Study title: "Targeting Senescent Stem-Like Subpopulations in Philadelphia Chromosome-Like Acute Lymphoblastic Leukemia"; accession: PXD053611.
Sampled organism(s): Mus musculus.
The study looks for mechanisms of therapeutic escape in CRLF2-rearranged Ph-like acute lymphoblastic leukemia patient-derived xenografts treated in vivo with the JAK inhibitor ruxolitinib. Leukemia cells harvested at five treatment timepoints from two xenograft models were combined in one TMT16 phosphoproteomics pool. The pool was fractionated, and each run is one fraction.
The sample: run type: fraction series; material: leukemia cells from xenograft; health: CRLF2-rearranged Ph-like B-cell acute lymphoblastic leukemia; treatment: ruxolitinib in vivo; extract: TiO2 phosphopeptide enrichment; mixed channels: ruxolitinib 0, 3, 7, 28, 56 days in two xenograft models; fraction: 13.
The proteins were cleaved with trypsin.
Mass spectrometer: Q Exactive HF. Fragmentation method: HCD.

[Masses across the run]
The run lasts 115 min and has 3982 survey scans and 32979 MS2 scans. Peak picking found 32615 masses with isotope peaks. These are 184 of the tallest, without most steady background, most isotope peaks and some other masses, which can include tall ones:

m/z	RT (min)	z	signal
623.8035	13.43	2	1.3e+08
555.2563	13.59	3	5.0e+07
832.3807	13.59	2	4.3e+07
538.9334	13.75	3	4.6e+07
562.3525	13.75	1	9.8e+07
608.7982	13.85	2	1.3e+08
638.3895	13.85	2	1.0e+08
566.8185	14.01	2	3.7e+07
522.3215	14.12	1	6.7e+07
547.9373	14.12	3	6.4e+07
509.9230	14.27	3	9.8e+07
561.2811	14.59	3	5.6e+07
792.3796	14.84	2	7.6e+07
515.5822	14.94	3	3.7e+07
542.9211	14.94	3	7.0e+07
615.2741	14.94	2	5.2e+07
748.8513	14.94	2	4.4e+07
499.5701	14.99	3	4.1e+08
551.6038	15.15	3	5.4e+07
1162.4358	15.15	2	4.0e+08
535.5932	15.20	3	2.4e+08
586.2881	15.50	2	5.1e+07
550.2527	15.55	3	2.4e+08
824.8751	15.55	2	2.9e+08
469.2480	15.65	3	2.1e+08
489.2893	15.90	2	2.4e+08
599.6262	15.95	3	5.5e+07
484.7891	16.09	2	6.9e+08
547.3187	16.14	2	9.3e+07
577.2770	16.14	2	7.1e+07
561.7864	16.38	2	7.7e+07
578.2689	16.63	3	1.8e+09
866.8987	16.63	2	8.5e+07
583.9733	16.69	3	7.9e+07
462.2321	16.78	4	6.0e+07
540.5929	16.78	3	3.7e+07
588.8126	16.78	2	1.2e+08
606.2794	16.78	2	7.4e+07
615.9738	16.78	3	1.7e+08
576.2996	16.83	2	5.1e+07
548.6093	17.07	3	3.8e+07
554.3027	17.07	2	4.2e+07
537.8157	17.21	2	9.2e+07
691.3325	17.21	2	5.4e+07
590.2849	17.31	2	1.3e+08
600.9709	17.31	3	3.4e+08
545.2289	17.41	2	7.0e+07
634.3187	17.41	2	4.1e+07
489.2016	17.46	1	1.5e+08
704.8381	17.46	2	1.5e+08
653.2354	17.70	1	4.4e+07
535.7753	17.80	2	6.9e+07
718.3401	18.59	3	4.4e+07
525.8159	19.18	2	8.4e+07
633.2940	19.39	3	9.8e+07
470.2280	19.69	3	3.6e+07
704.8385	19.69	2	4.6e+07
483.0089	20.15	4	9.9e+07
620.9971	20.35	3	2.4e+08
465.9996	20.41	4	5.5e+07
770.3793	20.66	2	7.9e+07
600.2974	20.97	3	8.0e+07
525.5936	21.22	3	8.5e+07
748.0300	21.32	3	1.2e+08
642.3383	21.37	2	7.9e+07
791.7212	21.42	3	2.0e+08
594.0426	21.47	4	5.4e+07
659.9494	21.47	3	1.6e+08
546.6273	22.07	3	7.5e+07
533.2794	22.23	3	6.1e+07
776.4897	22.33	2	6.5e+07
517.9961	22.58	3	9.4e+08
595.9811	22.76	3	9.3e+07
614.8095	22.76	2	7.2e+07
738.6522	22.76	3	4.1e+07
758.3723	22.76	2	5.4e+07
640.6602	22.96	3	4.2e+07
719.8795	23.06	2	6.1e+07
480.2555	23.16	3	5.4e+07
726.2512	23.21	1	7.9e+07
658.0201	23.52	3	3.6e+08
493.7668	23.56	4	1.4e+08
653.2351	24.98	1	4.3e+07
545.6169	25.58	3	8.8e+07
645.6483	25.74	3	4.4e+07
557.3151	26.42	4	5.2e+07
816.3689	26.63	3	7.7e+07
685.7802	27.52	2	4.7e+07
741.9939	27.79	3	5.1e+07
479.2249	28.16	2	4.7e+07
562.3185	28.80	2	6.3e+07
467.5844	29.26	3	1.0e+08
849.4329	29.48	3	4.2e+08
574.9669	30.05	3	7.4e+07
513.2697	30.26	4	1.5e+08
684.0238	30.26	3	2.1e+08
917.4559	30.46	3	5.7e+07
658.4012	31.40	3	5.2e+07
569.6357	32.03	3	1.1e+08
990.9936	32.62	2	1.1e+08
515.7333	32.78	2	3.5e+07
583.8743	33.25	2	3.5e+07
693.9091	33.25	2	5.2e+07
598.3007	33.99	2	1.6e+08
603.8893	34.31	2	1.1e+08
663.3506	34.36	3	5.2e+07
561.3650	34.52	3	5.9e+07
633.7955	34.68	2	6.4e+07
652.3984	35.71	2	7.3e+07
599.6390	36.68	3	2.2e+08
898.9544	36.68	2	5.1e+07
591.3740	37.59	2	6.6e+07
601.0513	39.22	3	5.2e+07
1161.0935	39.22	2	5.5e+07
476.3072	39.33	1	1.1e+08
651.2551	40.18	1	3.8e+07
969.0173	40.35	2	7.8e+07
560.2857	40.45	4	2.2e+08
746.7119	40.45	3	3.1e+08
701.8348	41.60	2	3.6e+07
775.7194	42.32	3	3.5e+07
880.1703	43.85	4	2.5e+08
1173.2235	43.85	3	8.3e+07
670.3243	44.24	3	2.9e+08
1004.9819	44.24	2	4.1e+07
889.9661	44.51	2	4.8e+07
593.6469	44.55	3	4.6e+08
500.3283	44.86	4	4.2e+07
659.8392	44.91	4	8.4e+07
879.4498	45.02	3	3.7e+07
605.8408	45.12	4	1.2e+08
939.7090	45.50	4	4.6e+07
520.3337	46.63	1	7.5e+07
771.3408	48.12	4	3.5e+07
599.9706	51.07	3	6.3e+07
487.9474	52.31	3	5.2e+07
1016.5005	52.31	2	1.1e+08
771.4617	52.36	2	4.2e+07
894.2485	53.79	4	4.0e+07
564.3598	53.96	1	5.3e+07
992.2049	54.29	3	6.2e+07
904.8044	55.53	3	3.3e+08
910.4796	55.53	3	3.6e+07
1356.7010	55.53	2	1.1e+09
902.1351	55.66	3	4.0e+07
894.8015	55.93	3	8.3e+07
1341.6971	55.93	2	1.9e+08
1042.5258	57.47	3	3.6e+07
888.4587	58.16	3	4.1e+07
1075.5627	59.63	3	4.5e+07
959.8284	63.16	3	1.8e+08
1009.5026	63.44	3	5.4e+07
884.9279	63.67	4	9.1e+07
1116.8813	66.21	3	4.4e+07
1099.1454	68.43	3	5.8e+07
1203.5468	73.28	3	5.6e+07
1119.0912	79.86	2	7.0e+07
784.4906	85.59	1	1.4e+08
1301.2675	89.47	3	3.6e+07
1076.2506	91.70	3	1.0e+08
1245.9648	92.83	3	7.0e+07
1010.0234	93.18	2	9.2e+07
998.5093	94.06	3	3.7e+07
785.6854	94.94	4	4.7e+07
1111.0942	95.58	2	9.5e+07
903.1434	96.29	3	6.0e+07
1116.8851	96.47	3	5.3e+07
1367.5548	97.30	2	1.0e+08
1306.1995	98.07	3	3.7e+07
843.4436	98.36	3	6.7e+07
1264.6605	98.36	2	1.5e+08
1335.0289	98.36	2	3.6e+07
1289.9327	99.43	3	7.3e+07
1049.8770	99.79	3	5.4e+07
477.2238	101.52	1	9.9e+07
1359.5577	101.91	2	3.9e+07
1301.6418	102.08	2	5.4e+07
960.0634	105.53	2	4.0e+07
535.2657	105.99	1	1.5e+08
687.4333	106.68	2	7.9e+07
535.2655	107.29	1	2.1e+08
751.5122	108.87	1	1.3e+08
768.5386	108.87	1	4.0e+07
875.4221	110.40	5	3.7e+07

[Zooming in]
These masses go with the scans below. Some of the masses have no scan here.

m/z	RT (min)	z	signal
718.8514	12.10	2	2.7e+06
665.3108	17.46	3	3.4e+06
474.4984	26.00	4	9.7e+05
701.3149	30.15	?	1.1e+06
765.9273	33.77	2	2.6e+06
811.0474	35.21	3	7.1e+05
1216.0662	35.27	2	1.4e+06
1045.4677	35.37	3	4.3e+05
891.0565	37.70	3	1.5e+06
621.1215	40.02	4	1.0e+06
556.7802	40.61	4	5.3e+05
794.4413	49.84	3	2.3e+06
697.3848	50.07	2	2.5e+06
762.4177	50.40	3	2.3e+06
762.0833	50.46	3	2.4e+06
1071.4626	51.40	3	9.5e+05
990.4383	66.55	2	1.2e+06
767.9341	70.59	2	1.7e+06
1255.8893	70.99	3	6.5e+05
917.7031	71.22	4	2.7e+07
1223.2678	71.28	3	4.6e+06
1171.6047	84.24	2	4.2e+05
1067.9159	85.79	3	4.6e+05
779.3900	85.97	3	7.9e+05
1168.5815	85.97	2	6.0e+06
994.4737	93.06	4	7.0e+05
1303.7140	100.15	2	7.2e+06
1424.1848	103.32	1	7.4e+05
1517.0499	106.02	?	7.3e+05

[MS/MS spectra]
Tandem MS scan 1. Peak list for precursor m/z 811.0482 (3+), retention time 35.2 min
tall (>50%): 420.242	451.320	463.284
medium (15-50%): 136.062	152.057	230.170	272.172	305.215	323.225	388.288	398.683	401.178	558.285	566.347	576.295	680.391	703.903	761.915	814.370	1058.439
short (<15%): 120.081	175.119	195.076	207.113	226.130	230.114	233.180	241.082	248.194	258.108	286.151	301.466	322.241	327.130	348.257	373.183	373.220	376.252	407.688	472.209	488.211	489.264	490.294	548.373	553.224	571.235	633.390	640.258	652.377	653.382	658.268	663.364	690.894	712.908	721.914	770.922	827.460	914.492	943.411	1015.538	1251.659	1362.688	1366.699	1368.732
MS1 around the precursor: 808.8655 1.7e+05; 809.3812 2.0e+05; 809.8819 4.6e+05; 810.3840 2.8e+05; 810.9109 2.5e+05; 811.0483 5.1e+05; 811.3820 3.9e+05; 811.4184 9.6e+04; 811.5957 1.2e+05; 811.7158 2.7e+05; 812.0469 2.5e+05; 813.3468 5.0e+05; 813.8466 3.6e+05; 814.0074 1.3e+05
Call: (tmtpro)-DC(triox)SREDTQETSFNDK(tmtpro), 90%
Assignments: 420.242 is b1, 451.320 is y1, 305.215 is intact tag, 680.391 is y3, 566.347 is y2, 814.370 is b4, 398.683 is b4-H2O(2+), 401.178 is int. RED, 1058.439 is b6, 488.211 is int. SRED, 120.081 is immonium F, 943.411 is b5, 827.460 is y4, 571.235 is b2, 373.183 is int. SRE, 914.492 is y5, 1015.538 is y6, 663.364 is y3-NH3, 407.688 is b4(2+), 472.209 is b5(2+), 640.258 is b3-H2O, 553.224 is b2-H2O, 658.268 is b3

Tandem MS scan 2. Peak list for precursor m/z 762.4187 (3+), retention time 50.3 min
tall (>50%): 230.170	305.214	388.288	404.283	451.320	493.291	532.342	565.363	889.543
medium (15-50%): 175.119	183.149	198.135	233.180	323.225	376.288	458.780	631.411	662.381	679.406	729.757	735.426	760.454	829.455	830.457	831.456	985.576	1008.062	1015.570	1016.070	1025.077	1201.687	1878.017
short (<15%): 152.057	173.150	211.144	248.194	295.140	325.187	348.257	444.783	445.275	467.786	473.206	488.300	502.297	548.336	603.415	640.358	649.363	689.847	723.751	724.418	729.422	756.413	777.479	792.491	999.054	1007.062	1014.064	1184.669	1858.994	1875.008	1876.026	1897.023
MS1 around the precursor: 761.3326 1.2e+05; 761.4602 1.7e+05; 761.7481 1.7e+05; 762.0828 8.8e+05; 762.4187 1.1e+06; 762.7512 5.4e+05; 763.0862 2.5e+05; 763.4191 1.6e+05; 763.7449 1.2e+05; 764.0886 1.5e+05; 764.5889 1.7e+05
Call: (tmtpro)-VQVERS(ph)PGGTPLNNK(tmtpro) as its M+1 isotope, 98%
Assignments: 493.291 is b6-H3PO4(2+), 404.283 is b1, 305.214 is intact tag, 451.320 is y1, 532.342 is b2, 889.543 is y5, 565.363 is y2, 679.406 is y3, 376.288 is a1, 760.454 is b4, 729.757 is p-H3PO4(3+) isotope, 631.411 is b3, 1201.687 is y9, 985.576 is b6-H3PO4, 183.149 is int. PL-CO, 458.780 is b5(2+), 662.381 is y3-NH3, 729.422 is p-H3PO4(3+), 548.336 is y2-NH3, 603.415 is a3, 649.363 is b10-H3PO4(2+), 325.187 is int. PLN, 1184.669 is y9-NH3, 445.275 is y5(2+), 211.144 is int. PL, 756.413 is p-NH3(3+), 792.491 is y4

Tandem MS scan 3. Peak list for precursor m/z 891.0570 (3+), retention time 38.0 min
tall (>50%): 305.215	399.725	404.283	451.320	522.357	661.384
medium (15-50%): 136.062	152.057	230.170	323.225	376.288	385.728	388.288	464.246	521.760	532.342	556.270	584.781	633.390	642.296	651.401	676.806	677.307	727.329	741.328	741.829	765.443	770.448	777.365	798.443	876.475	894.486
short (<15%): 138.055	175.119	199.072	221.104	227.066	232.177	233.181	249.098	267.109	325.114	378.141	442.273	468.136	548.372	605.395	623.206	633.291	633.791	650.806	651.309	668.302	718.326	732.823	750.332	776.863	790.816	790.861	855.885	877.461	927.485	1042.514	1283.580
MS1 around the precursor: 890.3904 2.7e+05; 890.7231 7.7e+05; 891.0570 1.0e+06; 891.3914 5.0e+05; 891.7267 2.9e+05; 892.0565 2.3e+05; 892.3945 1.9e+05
Call: (tmtpro)-HLDQIM(ox)MC(cam)S(ph)MY(ph)GIC(cam)K(tmtpro), 25%; (tmtpro)-HLDQIMM(ox)C(cam)S(ph)MY(ph)GIC(cam)K(tmtpro), 25%; (tmtpro)-HLDQIMMC(cam)S(ph)M(ox)Y(ph)GIC(cam)K(tmtpro), 10%; something else, 40%
Assignments for the leading candidate: 451.320 is y1, 399.725 is b4(2+), 305.215 is intact tag, 798.443 is b4, 894.486 is b5-NH3, 770.448 is a4, 442.273 is b1

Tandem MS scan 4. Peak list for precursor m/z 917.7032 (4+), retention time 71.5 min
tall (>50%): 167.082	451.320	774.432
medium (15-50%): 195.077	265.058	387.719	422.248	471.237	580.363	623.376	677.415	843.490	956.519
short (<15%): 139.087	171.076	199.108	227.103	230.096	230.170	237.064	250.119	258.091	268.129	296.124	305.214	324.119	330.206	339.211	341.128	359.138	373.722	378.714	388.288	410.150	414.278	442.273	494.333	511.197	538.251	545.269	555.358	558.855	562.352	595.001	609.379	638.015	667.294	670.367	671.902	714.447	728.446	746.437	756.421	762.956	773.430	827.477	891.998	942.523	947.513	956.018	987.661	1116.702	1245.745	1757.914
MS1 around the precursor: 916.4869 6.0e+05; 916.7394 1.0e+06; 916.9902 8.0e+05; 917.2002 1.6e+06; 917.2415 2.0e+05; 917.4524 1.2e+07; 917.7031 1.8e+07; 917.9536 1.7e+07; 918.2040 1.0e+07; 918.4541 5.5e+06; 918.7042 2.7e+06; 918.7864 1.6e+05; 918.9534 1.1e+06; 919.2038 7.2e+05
Call: (tmtpro)-HIK(tmtpro)EEPLS(ph)EEEPC(cam)TSTAVPS(ph)PEK(tmtpro) as its M+1 isotope, 99%
Assignments: 451.320 is y1, 677.415 is y3, 580.363 is y2, 956.519 is b11-H3PO4(2+), 471.237 is y5(2+), 265.058 is int. PS(ph), 623.376 is b5(2+), 843.490 is y5-H3PO4, 422.248 is y5-H3PO4(2+), 339.211 is y3(2+), 562.352 is y2-H2O, 891.998 is b10-H3PO4(2+), 373.722 is y4-H3PO4(2+), 1245.745 is b5, 258.091 is int. PC(cam), 442.273 is b1, 305.214 is intact tag, 728.446 is b7(2+), 359.138 is int. PC(cam)T, 555.358 is b2, 827.477 is b9-H3PO4(2+), 558.855 is b4(2+), 762.956 is b8-H3PO4(2+), 230.096 is int. PC(cam)-CO, 494.333 is b3(2+), 237.064 is int. PS(ph)-CO, 1116.702 is b4, 746.437 is y4-H3PO4, 414.278 is a1, 341.128 is int. PC(cam)T-H2O, 671.902 is b6(2+), 987.661 is b3, 330.206 is y3-H2O(2+), 227.103 is int. EP, 199.108 is int. EP-CO

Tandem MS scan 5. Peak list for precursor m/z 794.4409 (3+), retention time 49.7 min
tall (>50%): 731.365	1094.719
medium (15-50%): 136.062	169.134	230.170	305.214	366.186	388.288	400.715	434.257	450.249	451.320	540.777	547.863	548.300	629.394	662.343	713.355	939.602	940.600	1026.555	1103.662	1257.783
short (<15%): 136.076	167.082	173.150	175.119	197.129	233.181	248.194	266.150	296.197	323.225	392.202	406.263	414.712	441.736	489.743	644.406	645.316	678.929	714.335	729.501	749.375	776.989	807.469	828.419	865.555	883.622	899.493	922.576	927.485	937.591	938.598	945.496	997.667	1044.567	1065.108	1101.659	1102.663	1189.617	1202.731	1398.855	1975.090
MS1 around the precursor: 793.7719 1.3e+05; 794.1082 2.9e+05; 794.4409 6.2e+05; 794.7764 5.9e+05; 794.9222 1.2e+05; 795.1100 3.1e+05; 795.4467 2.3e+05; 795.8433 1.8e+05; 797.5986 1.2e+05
Call: (tmtpro)-ENNS(ph)PVVYPNK(tmtpro)K(tmtpro), 99%
Assignments: 731.365 is b4-H3PO4, 1094.719 is y4, 662.343 is b3, 451.320 is y1, 547.863 is y4(2+), 434.257 is b1, 305.214 is intact tag, 629.394 is y5(2+), 548.300 is b2, 1257.783 is y5, 1026.555 is b7-H3PO4, 169.134 is int. PV-CO, 927.485 is b6-H3PO4, 197.129 is int. PV, 136.076 is immonium Y, 406.263 is a1, 997.667 is y3, 883.622 is y2, 776.989 is y8(2+), 1189.617 is b8-H3PO4, 828.419 is b5-H3PO4, 678.929 is y6(2+), 296.197 is int. PVV, 644.406 is int. PNK(tmtpro), 645.316 is b3-NH3, 807.469 is int. YPNK(tmtpro)

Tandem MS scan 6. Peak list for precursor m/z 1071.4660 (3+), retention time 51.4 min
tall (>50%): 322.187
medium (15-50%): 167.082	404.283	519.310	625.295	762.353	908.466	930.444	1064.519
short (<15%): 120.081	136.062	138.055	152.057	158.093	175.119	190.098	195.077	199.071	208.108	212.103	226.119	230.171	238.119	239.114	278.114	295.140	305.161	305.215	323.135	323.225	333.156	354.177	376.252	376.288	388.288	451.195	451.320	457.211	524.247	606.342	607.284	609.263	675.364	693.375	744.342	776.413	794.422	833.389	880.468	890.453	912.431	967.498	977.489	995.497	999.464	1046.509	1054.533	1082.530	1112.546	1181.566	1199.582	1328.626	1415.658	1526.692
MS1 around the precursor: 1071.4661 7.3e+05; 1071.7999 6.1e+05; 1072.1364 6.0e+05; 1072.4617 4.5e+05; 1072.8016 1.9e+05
Call: (tmtpro)-VDSSTNSSPS(ph)PQQSESLS(ph)PAHTSDFR, 90%; (tmtpro)-VDSSTNSS(ph)PSPQQSESLS(ph)PAHTSDFR, 5%
Assignments for the leading candidate: 322.187 is y2, 519.310 is b2, 930.444 is y8, 762.353 is y6, 404.283 is b1, 625.295 is y5, 908.466 is b6, 1064.519 is b8-H2O, 175.119 is y1, 305.215 is intact tag, 1199.582 is y11-H3PO4, 226.119 is int. PQ, 693.375 is b4, 1415.658 is y13-H3PO4, 995.497 is b7, 999.464 is y9-H3PO4, 1082.530 is b8, 794.422 is b5, 1112.546 is y10-H3PO4, 606.342 is b3, 376.288 is a1, 1054.533 is a8, 305.161 is y2-NH3, 120.081 is immonium F, 977.489 is b7-H2O, 524.247 is y4, 776.413 is b5-H2O, 675.364 is b4-H2O, 354.177 is int. PQQ, 1328.626 is y12-H3PO4, 158.093 is y1-NH3, 890.453 is b6-H2O, 912.431 is y8-H2O, 833.389 is y7, 239.114 is int. HT, 607.284 is y5-H2O, 880.468 is a6, 457.211 is y8-NH3(2+), 609.263 is int. PAHTSD, 744.342 is y6-H2O, 967.498 is a7

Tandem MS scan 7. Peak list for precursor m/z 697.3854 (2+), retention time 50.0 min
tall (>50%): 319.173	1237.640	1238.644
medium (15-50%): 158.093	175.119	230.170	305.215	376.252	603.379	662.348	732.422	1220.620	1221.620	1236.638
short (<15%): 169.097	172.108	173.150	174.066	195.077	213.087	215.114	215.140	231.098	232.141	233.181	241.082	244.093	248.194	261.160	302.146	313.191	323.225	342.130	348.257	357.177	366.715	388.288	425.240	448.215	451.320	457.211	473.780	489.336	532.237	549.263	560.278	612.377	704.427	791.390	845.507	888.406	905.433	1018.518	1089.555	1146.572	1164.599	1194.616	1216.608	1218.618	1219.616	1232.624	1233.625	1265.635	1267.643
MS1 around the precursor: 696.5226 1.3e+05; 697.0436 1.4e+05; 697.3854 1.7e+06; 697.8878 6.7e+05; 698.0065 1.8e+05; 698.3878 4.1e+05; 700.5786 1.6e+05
Call: (tmtpro)-ALNEITESGR, 99%
Assignments: 319.173 is y3, 732.422 is b4, 376.252 is b1, 175.119 is y1, 662.348 is y6, 158.093 is y1-NH3, 603.379 is b3, 305.215 is intact tag, 489.336 is b2, 348.257 is a1, 1018.518 is y9, 357.177 is int. LNE, 549.263 is y5, 302.146 is y3-NH3, 845.507 is b5, 905.433 is y8, 448.215 is y4, 791.390 is y7, 232.141 is y2, 704.427 is a4, 215.114 is y2-NH3, 888.406 is y8-NH3, 532.237 is y5-NH3

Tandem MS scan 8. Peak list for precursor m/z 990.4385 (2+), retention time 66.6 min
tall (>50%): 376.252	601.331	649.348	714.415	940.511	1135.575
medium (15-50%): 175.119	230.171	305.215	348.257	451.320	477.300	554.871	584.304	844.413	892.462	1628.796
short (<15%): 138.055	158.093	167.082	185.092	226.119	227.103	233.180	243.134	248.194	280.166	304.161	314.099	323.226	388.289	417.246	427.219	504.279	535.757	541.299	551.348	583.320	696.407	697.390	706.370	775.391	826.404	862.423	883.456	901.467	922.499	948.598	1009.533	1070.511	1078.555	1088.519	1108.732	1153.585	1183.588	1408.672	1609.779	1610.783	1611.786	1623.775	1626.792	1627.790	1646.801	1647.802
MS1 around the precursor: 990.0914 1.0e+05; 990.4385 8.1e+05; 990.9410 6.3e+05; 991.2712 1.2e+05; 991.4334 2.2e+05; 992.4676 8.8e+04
Call: (tmtpro)-ATGDGS(ph)S(ph)PELPSLER, 99%
Assignments: 601.331 is y5, 940.511 is y8, 714.415 is y6, 649.348 is b4, 376.252 is b1, 175.119 is y1, 305.215 is intact tag, 348.257 is a1, 584.304 is y5-NH3, 477.300 is b2, 427.219 is int. ELPS, 583.320 is y5-H2O, 706.370 is b5, 775.391 is b6-H3PO4, 922.499 is y8-H2O, 417.246 is y3, 1009.533 is y9-H3PO4, 167.082 is int. PS-H2O, 696.407 is y6-H2O, 158.093 is y1-NH3, 697.390 is y6-NH3, 227.103 is int. PE, 185.092 is int. PS, 243.134 is int. EL, 504.279 is y4, 304.161 is y2

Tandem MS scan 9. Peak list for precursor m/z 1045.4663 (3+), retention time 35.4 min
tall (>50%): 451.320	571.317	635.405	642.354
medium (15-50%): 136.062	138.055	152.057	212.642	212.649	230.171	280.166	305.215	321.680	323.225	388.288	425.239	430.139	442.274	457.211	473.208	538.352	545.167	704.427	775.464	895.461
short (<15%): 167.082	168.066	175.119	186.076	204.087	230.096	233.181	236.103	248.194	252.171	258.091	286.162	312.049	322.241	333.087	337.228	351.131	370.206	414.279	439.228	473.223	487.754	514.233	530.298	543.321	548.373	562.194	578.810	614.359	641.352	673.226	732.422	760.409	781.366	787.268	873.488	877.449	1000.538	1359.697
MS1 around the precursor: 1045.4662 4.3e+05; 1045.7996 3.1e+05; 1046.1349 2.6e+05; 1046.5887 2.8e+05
Call: (tmtpro)-HEAPSS(ph)PLSGQPC(cam)GDDQNAS(ph)PSK(tmtpro), 75%; (tmtpro)-HEAPS(ph)SPLSGQPC(cam)GDDQNAS(ph)PSK(tmtpro), 10%; (tmtpro)-HEAPSSPLS(ph)GQPC(cam)GDDQNAS(ph)PSK(tmtpro), 10%
Assignments for the leading candidate: 642.354 is b3, 635.405 is y3, 451.320 is y1, 571.317 is b2, 442.274 is b1, 305.215 is intact tag, 775.464 is y5-H3PO4, 895.461 is b6-H3PO4, 321.680 is b3(2+), 704.427 is y4-H3PO4, 430.139 is int. PC(cam)GD, 538.352 is y2, 545.167 is int. PC(cam)GDD, 258.091 is int. PC(cam), 333.087 is int. C(cam)GD, 614.359 is a3, 781.366 is y12-H3PO4(2+), 414.279 is a1, 230.096 is int. PC(cam)-CO, 673.226 is int. PC(cam)GDDQ, 286.162 is b2(2+), 543.321 is a2, 370.206 is b4(2+)

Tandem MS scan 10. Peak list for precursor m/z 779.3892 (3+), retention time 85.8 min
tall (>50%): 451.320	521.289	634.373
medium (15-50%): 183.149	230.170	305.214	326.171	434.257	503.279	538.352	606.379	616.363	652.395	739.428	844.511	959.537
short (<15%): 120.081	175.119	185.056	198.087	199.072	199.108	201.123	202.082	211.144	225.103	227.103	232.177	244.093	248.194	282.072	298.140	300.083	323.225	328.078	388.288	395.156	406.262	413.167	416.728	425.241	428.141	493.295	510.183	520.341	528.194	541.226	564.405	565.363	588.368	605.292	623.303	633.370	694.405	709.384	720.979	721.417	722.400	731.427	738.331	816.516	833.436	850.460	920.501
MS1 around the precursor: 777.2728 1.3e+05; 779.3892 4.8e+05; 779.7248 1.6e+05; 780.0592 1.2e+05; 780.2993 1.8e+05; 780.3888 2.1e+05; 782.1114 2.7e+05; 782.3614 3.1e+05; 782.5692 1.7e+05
Call: (tmtpro)-ESLPLDLS(ph)DDQSNSK(tmtpro), 99%
Assignments: 634.373 is b3, 521.289 is b2, 451.320 is y1, 538.352 is y2, 606.379 is a3, 739.428 is y4, 434.257 is b1, 616.363 is b3-H2O, 326.171 is int. PLD, 959.537 is b6, 652.395 is y3, 844.511 is b5, 305.214 is intact tag, 183.149 is int. LP-CO, 503.279 is b2-H2O, 731.427 is b4, 722.400 is y4-NH3, 816.516 is a5, 211.144 is int. LP, 850.460 is y5-NH3, 520.341 is y2-H2O, 406.262 is a1, 493.295 is a2, 244.093 is int. DQ, 202.082 is int. SN, 201.123 is int. SL, 425.241 is y5-H2O(2+), 721.417 is y4-H2O

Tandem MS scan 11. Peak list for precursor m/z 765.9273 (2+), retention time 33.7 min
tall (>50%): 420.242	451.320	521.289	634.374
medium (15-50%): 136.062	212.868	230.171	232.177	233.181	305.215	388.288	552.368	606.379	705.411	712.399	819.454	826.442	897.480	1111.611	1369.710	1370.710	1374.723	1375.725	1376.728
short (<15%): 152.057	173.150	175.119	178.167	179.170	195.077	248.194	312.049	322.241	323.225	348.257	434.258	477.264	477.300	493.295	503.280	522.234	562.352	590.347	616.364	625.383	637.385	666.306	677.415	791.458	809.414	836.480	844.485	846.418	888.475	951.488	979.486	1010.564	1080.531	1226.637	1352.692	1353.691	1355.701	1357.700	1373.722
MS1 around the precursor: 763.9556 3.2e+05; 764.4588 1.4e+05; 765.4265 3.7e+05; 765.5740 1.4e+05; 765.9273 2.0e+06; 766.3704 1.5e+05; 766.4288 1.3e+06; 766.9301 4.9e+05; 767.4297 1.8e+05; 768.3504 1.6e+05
Call: (tmtpro)-DTLANC(cam)TK(tmtpro), 99%
Assignments: 420.242 is b1, 634.374 is b3, 521.289 is b2, 451.320 is y1, 705.411 is b4, 305.215 is intact tag, 826.442 is y4, 712.399 is y3, 552.368 is y2, 897.480 is y5, 819.454 is b5, 606.379 is a3, 1111.611 is y7, 493.295 is a2, 616.364 is b3-H2O, 951.488 is a6, 979.486 is b6, 503.280 is b2-H2O, 809.414 is y4-NH3, 1080.531 is b7, 1010.564 is y6, 677.415 is a4, 791.458 is a5

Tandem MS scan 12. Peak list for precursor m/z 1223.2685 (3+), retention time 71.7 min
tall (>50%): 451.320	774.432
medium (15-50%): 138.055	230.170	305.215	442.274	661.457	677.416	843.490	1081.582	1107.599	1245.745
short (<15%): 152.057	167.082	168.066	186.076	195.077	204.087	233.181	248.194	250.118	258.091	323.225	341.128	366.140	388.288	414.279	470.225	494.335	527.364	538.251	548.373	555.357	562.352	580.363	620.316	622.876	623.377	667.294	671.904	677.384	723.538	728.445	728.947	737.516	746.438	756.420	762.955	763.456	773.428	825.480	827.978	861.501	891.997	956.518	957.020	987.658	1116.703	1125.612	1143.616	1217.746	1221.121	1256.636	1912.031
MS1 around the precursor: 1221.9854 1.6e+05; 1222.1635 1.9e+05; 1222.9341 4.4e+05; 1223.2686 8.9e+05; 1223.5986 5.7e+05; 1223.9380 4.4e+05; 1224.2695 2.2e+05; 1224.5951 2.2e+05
Call: (tmtpro)-HIK(tmtpro)EEPLS(ph)EEEPC(cam)TSTAVPS(ph)PEK(tmtpro) as its M+1 isotope, 90%
Assignments: 451.320 is y1, 843.490 is y5-H3PO4, 677.416 is y3, 305.215 is intact tag, 442.274 is b1, 1245.745 is b5, 623.377 is b5(2+), 957.020 is b11-H3PO4(2+) isotope, 580.363 is y2, 1116.703 is b4, 555.357 is b2, 562.352 is y2-H2O, 414.279 is a1, 987.658 is b3, 956.518 is b11-H3PO4(2+), 746.438 is y4-H3PO4, 494.335 is b3(2+), 891.997 is b10-H3PO4(2+), 728.947 is b7(2+) isotope, 763.456 is b8-H3PO4(2+) isotope, 762.955 is b8-H3PO4(2+), 671.904 is b6(2+), 728.445 is b7(2+), 1912.031 is b11-H3PO4, 527.364 is a2, 1217.746 is a5

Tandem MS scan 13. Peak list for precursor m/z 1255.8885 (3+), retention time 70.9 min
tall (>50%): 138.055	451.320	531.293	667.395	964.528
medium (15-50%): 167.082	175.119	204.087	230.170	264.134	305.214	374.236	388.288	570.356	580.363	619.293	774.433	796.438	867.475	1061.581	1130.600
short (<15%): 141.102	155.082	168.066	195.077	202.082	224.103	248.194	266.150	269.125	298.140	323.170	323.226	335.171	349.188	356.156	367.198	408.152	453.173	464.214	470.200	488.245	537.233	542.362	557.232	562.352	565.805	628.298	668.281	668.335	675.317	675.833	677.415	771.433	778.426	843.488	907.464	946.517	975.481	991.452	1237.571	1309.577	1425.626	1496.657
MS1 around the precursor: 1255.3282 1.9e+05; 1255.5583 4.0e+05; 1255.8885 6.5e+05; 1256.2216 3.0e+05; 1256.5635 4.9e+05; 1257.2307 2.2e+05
Call: (tmtpro)-S(ph)PVSNYSEC(cam)DAPGNSNSSVSIS(ph)PPAESEK(tmtpro) as its M+1 isotope, 85%; something else, 15%
Assignments: 451.320 is y1, 531.293 is y7(2+), 667.395 is y3, 964.528 is y6, 1061.581 is y7, 305.214 is intact tag, 867.475 is y5, 796.438 is y4, 580.363 is y2, 570.356 is b3-H3PO4, 1130.600 is y8-H3PO4, 298.140 is int. PAE, 1425.626 is b10-H3PO4, 269.125 is int. PGN, 668.335 is b3, 771.433 is b5-H3PO4, 1496.657 is b11-H3PO4, 778.426 is y4-H2O, 155.082 is int. PG, 557.232 is int. PGNSNS, 266.150 is int. PPA, 565.805 is y8-H3PO4(2+), 356.156 is int. PGNS, 470.200 is int. PGNSN, 946.517 is y6-H2O, 202.082 is int. SN, 464.214 is int. VSNY, 562.352 is y2-H2O

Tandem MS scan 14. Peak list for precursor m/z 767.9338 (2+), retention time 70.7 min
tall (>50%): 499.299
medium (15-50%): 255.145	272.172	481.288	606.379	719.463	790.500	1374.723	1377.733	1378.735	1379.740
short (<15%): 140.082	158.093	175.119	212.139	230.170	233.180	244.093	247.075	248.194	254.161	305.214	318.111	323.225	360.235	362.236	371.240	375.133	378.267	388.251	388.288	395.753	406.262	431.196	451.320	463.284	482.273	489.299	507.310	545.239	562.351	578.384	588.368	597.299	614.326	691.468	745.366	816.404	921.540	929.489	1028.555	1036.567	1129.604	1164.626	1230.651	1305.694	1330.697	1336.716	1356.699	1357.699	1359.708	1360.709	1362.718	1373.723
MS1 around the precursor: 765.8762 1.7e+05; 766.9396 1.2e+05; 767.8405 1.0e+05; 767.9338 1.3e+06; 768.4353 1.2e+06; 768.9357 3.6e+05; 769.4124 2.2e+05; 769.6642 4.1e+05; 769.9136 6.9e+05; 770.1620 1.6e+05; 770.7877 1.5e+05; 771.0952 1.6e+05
Call: (tmtpro)-TTVLAMDQVPR, 99%
Assignments: 499.299 is y4, 255.145 is y2-NH3, 272.172 is y2, 606.379 is b3, 481.288 is y4-H2O, 719.463 is b4, 790.500 is b5, 507.310 is b2, 175.119 is y1, 406.262 is b1, 1036.567 is b7, 482.273 is y4-NH3, 305.214 is intact tag, 1129.604 is y10, 929.489 is y8, 816.404 is y7, 371.240 is y3, 588.368 is b3-H2O, 158.093 is y1-NH3, 614.326 is y5, 578.384 is a3, 489.299 is b2-H2O, 378.267 is a1, 745.366 is y6, 1028.555 is y9, 254.161 is y2-H2O, 244.093 is int. DQ, 247.075 is int. MD, 375.133 is int. MDQ, 318.111 is int. AMD, 921.540 is b6, 597.299 is y5-NH3, 691.468 is a4, 431.196 is int. LAMD, 1164.626 is b8

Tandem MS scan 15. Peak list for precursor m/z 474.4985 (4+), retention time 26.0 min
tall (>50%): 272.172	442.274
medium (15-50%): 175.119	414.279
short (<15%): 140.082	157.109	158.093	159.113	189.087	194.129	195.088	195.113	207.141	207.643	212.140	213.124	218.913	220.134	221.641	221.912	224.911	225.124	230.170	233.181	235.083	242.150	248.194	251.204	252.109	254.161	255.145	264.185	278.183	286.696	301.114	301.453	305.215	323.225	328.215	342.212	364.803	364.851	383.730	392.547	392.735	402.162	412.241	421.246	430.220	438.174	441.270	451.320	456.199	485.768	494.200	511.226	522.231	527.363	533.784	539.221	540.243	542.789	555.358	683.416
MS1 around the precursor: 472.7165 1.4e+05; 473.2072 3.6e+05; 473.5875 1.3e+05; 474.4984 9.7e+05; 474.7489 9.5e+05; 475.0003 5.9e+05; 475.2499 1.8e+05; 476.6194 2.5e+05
Call: (tmtpro)-HLQTGENHTSVDPR, 99%
Assignments: 272.172 is y2, 442.274 is b1, 175.119 is y1, 414.279 is a1, 221.641 is b1(2+), 555.358 is b2, 255.145 is y2-NH3, 305.215 is intact tag, 254.161 is y2-H2O, 158.093 is y1-NH3, 342.212 is b3(2+), 542.789 is b7(2+), 383.730 is b4-H2O(2+), 683.416 is b3, 485.768 is b6(2+), 242.150 is int. LQ, 533.784 is b7-H2O(2+), 157.109 is y1-H2O, 527.363 is a2, 252.109 is int. NH, 392.735 is b4(2+), 412.241 is b5-H2O(2+), 278.183 is b2(2+), 189.087 is int. TS, 402.162 is int. TGEN, 421.246 is b5(2+), 301.114 is int. GEN, 438.174 is int. GENH

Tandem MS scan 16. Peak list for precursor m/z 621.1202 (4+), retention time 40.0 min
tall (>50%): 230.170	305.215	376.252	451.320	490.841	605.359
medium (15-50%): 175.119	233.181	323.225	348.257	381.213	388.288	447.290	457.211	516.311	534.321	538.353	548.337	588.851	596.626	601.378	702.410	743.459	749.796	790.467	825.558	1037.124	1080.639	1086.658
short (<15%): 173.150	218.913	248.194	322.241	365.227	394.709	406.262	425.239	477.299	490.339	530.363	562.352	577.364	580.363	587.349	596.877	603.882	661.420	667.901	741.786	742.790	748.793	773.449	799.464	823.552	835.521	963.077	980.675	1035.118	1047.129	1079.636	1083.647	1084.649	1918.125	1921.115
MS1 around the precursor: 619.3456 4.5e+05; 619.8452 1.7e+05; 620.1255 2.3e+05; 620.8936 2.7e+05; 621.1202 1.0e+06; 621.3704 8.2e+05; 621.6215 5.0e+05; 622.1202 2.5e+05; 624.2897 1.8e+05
Call: (tmtpro)-AASAPAK(tmtpro)ES(ph)PK(tmtpro)K(tmtpro), 99%
Assignments: 451.320 is y1, 490.841 is y3(2+), 305.215 is intact tag, 376.252 is b1, 605.359 is b4, 534.321 is b3, 702.410 is b5, 596.626 is p-H3PO4(4+), 447.290 is b2, 516.311 is b3-H2O, 348.257 is a1, 587.349 is b4-H2O, 773.449 is b6, 980.675 is y3, 577.364 is a4, 596.877 is p-H3PO4(4+) isotope, 667.901 is b8(2+)

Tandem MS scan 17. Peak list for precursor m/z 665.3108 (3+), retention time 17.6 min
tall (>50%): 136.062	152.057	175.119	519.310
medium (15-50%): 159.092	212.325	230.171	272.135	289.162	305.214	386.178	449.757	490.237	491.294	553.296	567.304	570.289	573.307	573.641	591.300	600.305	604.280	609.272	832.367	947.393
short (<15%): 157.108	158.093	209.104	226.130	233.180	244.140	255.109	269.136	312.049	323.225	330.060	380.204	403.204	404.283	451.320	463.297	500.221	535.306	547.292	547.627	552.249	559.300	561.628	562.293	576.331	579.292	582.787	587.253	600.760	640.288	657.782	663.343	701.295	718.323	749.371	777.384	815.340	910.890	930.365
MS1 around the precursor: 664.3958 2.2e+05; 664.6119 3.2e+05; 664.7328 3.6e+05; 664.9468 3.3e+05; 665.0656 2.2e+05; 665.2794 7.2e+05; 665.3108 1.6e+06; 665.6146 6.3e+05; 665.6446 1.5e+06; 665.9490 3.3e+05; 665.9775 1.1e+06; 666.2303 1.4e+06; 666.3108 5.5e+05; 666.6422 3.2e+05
Call: (tmtpro)-WGN(deam)NNRDNNNSNNR, 80%; (tmtpro)-WGNN(deam)NRDNNNSNNR, 15%
Assignments for the leading candidate: 175.119 is y1, 832.367 is y7, 609.272 is y10(2+), 289.162 is y2, 272.135 is y2-NH3, 490.237 is y4, 604.280 is y5, 305.214 is intact tag, 491.294 is b1, 947.393 is y8, 386.178 is y3-NH3, 159.092 is immonium W, 158.093 is y1-NH3, 815.340 is y7-NH3, 930.365 is y8-NH3, 600.760 is y10-NH3(2+), 663.343 is b3, 777.384 is b4, 657.782 is y11-NH3(2+), 587.253 is y5-NH3, 718.323 is y6, 403.204 is y3, 157.108 is y1-H2O, 463.297 is a1, 500.221 is int. N(deam)NNR, 552.249 is y9(2+), 701.295 is y6-NH3

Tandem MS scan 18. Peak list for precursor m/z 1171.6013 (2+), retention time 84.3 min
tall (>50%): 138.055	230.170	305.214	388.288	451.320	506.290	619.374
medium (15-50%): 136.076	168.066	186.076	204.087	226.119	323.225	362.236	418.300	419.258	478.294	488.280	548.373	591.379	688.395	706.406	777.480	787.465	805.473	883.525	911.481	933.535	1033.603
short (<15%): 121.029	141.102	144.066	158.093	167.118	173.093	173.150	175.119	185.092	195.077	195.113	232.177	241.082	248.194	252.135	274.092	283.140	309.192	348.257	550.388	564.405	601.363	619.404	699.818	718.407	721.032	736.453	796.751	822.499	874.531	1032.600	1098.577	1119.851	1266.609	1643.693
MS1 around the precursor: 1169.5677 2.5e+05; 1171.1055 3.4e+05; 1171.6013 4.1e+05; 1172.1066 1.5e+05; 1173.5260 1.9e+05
Call: (tmtpro)-GGSISVQVNSVK(tmtpro)FDS(ph)E as its M+1 isotope, 75%; (tmtpro)-GGSISVQVNS(ph)VK(tmtpro)FDSE as its M+1 isotope, 10%; something else, 15%
Assignments for the leading candidate: 305.214 is intact tag, 506.290 is b3, 619.374 is b4, 706.406 is b5, 933.535 is b7, 787.465 is b6-H2O, 911.481 is y5-H3PO4, 688.395 is b5-H2O, 362.236 is b1, 591.379 is a4, 478.294 is a3, 777.480 is a6, 805.473 is b6, 419.258 is b2, 1033.603 is b8 isotope, 488.280 is b3-H2O, 1032.600 is b8, 601.363 is b4-H2O

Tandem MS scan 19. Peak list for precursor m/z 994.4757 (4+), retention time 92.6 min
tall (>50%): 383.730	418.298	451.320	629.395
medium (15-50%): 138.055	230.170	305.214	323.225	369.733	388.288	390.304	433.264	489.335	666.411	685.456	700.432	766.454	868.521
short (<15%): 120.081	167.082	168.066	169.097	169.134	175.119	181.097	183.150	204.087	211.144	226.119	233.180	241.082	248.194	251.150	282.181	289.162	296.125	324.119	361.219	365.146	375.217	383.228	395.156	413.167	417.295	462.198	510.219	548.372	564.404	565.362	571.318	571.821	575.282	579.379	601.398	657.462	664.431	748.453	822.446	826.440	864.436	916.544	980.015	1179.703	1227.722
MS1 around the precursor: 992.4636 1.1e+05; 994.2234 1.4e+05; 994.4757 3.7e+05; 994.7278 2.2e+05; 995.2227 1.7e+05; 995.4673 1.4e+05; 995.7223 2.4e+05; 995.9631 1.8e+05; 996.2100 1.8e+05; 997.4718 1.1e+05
Call: (tmtpro)-IPNHVFEIDEDC(cam)EK(tmtpro)DEDS(ph)SSLC(cam)SQK(tmtpro) as its M+1 isotope, 35%; (tmtpro)-IPNHVFEIDEDC(cam)EK(tmtpro)DEDSS(ph)SLC(cam)SQK(tmtpro) as its M+1 isotope, 30%; (tmtpro)-IPNHVFEIDEDC(cam)EK(tmtpro)DEDSSS(ph)LC(cam)SQK(tmtpro) as its M+1 isotope, 25%
Assignments for the leading candidate: 418.298 is b1, 451.320 is y1, 629.395 is b3, 383.730 is b4(2+), 305.214 is intact tag, 390.304 is a1, 433.264 is b5(2+), 666.411 is y3, 766.454 is b4, 579.379 is y2, 120.081 is immonium F, 375.217 is b4-NH3(2+), 571.821 is b7(2+) isotope, 826.440 is y4, 571.318 is b7(2+), 601.398 is a3

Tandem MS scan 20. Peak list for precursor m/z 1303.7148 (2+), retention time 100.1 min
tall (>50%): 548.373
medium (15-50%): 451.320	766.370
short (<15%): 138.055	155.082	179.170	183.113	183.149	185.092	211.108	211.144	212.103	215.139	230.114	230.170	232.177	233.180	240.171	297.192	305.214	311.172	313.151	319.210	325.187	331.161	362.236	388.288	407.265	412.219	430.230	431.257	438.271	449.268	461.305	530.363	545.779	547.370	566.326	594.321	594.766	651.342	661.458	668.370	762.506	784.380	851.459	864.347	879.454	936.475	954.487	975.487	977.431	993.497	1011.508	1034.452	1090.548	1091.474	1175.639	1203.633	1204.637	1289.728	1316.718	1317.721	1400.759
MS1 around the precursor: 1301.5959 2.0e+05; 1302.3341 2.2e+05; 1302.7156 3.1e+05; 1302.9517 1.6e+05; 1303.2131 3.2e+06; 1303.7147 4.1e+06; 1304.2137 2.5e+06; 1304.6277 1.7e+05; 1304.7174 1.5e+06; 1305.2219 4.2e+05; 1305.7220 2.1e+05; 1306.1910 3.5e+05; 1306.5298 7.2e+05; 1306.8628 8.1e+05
Call: (tmtpro)-GS(ph)YGDLGGPIITTQVTIPK(tmtpro) as its M+1 isotope, 98%
Assignments: 548.373 is y2, 766.370 is b5-H3PO4, 451.320 is y1, 993.497 is b8-H3PO4, 431.257 is b2-H3PO4, 305.214 is intact tag, 183.149 is int. PI-CO, 936.475 is b7-H3PO4, 1204.637 is b10-H3PO4 isotope, 879.454 is b6-H3PO4, 362.236 is b1, 1203.633 is b10-H3PO4, 594.321 is b3-H3PO4, 864.347 is b5, 661.458 is y3, 1317.721 is b11-H3PO4 isotope, 1091.474 is b8, 1316.718 is b11-H3PO4, 651.342 is b4-H3PO4, 230.114 is int. TQ, 762.506 is y4, 211.144 is int. PI, 530.363 is y2-H2O, 977.431 is b6, 212.103 is int. GGP, 1090.548 is b9-H3PO4, 155.082 is int. GP, 215.139 is int. IT, 1034.452 is b7, 430.230 is int. TTQV, 313.151 is int. TTQ-H2O, 325.187 is int. LGGP, 331.161 is int. TTQ

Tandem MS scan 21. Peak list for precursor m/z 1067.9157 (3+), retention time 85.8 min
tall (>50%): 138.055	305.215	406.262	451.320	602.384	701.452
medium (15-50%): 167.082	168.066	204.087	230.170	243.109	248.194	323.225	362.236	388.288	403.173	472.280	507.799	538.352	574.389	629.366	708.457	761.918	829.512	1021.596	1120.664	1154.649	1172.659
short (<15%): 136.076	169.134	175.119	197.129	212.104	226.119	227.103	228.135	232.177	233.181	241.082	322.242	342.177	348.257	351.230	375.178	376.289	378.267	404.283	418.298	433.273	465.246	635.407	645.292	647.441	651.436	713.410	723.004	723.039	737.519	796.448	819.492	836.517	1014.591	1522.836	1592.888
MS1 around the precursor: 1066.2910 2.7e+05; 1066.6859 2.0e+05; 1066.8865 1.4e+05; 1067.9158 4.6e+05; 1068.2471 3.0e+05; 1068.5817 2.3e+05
Call: (tmtpro)-TPVVQNAASIVQPS(ph)PAHVGQQGLSK(tmtpro), 98%
Assignments: 406.262 is b1, 451.320 is y1, 602.384 is b3, 305.215 is intact tag, 701.452 is b4, 538.352 is y2, 1021.596 is y7, 1120.664 is y8, 708.457 is y4, 829.512 is b5, 574.389 is a3, 1154.649 is b9-H2O, 629.366 is y9(2+), 1172.659 is b9, 243.109 is int. QN, 819.492 is y5-NH3, 378.267 is a1, 836.517 is y5, 169.134 is int. PV-CO, 342.177 is int. VQN, 226.119 is int. QP, 713.410 is y11(2+), 1014.591 is b7, 796.448 is y13-H3PO4(2+), 651.436 is y3, 228.135 is int. VQ, 1592.888 is b13-NH3, 197.129 is int. PV

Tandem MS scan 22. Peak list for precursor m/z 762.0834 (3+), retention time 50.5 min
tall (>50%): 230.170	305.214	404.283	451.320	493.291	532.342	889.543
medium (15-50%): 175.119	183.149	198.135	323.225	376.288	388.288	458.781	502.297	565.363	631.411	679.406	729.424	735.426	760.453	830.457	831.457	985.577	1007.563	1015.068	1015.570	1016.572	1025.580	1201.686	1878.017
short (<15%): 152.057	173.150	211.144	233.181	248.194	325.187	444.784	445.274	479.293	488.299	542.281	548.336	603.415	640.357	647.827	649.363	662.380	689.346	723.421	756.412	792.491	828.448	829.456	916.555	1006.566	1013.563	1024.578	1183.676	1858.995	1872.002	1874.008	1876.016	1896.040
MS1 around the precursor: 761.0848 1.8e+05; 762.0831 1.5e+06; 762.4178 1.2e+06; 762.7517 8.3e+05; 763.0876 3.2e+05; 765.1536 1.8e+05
Call: (tmtpro)-VQVERS(ph)PGGTPLNNK(tmtpro), 99%
Assignments: 493.291 is b6-H3PO4(2+), 404.283 is b1, 305.214 is intact tag, 451.320 is y1, 889.543 is y5, 532.342 is b2, 679.406 is y3, 760.453 is b4, 565.363 is y2, 376.288 is a1, 729.424 is p-H3PO4(3+), 985.577 is b6-H3PO4, 631.411 is b3, 458.781 is b5(2+), 1201.686 is y9, 183.149 is int. PL-CO, 649.363 is b10-H3PO4(2+), 445.274 is y5(2+), 662.380 is y3-NH3, 542.281 is b6(2+), 325.187 is int. PLN, 603.415 is a3, 792.491 is y4, 916.555 is b5, 211.144 is int. PL, 1183.676 is y9-H2O, 689.346 is b10-H2O(2+), 548.336 is y2-NH3, 756.412 is p-NH3(3+), 647.827 is b9(2+)

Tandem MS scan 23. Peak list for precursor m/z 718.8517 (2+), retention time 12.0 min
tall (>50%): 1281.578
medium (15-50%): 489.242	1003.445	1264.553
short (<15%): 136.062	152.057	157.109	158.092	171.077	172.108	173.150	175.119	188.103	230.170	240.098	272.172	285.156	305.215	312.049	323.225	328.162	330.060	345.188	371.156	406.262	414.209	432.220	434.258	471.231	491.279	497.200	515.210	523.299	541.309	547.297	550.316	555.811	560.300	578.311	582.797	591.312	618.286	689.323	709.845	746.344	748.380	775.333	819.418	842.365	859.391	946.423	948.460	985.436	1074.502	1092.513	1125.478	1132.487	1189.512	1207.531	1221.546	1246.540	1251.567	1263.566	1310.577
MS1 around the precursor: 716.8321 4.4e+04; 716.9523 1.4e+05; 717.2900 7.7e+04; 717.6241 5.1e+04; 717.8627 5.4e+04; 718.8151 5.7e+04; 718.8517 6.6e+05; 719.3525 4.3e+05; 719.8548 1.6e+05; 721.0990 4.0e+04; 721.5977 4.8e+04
Call: (tmtpro)-EGSP(ox)GAEGSP(ox)GR, 75%; something else, 25%
Assignments: 489.242 is y5, 1003.445 is y11, 328.162 is y3-NH3, 578.311 is b3, 859.391 is y9, 434.258 is b1, 175.119 is y1, 345.188 is y3, 491.279 is b2, 305.215 is intact tag, 158.092 is y1-NH3, 371.156 is int. P(ox)GAE, 515.210 is int. P(ox)GAEGS, 406.262 is a1, 550.316 is a3, 948.460 is b7, 819.418 is b6, 471.231 is y5-H2O, 432.220 is y4, 748.380 is b5, 414.209 is y4-H2O, 1092.513 is b9, 560.300 is b3-H2O, 842.365 is y9-NH3, 946.423 is y10, 689.323 is y7, 157.109 is y1-H2O, 618.286 is y6, 709.845 is p-H2O(2+), 1074.502 is b9-H2O, 746.344 is y8, 985.436 is y11-H2O

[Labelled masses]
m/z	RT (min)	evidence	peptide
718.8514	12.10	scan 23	(tmtpro)-EGSP(ox)GAEGSP(ox)GR (uncertain)
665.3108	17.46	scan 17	(tmtpro)-WGN(deam)NNRDNNNSNNR (site uncertain)
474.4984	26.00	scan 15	(tmtpro)-HLQTGENHTSVDPR
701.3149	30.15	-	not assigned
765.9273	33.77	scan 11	(tmtpro)-DTLANC(cam)TK(tmtpro)
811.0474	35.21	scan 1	(tmtpro)-DC(triox)SREDTQETSFNDK(tmtpro)
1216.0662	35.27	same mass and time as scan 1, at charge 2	(tmtpro)-DC(triox)SREDTQETSFNDK(tmtpro)
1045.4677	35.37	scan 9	(tmtpro)-HEAPSS(ph)PLSGQPC(cam)GDDQNAS(ph)PSK(tmtpro) (site uncertain)
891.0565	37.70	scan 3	(tmtpro)-HLDQIM(ox)MC(cam)S(ph)MY(ph)GIC(cam)K(tmtpro) (only a guess)
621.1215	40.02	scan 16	(tmtpro)-AASAPAK(tmtpro)ES(ph)PK(tmtpro)K(tmtpro)
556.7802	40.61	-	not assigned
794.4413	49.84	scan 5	(tmtpro)-ENNS(ph)PVVYPNK(tmtpro)K(tmtpro)
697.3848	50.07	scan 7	(tmtpro)-ALNEITESGR
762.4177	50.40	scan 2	(tmtpro)-VQVERS(ph)PGGTPLNNK(tmtpro) as its M+1 isotope
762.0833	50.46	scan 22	(tmtpro)-VQVERS(ph)PGGTPLNNK(tmtpro)
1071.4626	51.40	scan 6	(tmtpro)-VDSSTNSSPS(ph)PQQSESLS(ph)PAHTSDFR (site uncertain)
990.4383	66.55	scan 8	(tmtpro)-ATGDGS(ph)S(ph)PELPSLER
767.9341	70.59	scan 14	(tmtpro)-TTVLAMDQVPR
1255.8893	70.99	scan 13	(tmtpro)-S(ph)PVSNYSEC(cam)DAPGNSNSSVSIS(ph)PPAESEK(tmtpro) as its M+1 isotope
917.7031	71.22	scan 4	(tmtpro)-HIK(tmtpro)EEPLS(ph)EEEPC(cam)TSTAVPS(ph)PEK(tmtpro) as its M+1 isotope
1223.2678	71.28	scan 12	(tmtpro)-HIK(tmtpro)EEPLS(ph)EEEPC(cam)TSTAVPS(ph)PEK(tmtpro) as its M+1 isotope
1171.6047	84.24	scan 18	(tmtpro)-GGSISVQVNSVK(tmtpro)FDS(ph)E as its M+1 isotope (site uncertain)
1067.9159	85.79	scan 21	(tmtpro)-TPVVQNAASIVQPS(ph)PAHVGQQGLSK(tmtpro)
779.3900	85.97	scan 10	(tmtpro)-ESLPLDLS(ph)DDQSNSK(tmtpro)
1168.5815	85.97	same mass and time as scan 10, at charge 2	(tmtpro)-ESLPLDLS(ph)DDQSNSK(tmtpro)
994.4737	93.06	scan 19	(tmtpro)-IPNHVFEIDEDC(cam)EK(tmtpro)DEDS(ph)SSLC(cam)SQK(tmtpro) as its M+1 isotope (site uncertain)
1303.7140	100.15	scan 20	(tmtpro)-GS(ph)YGDLGGPIITTQVTIPK(tmtpro) as its M+1 isotope
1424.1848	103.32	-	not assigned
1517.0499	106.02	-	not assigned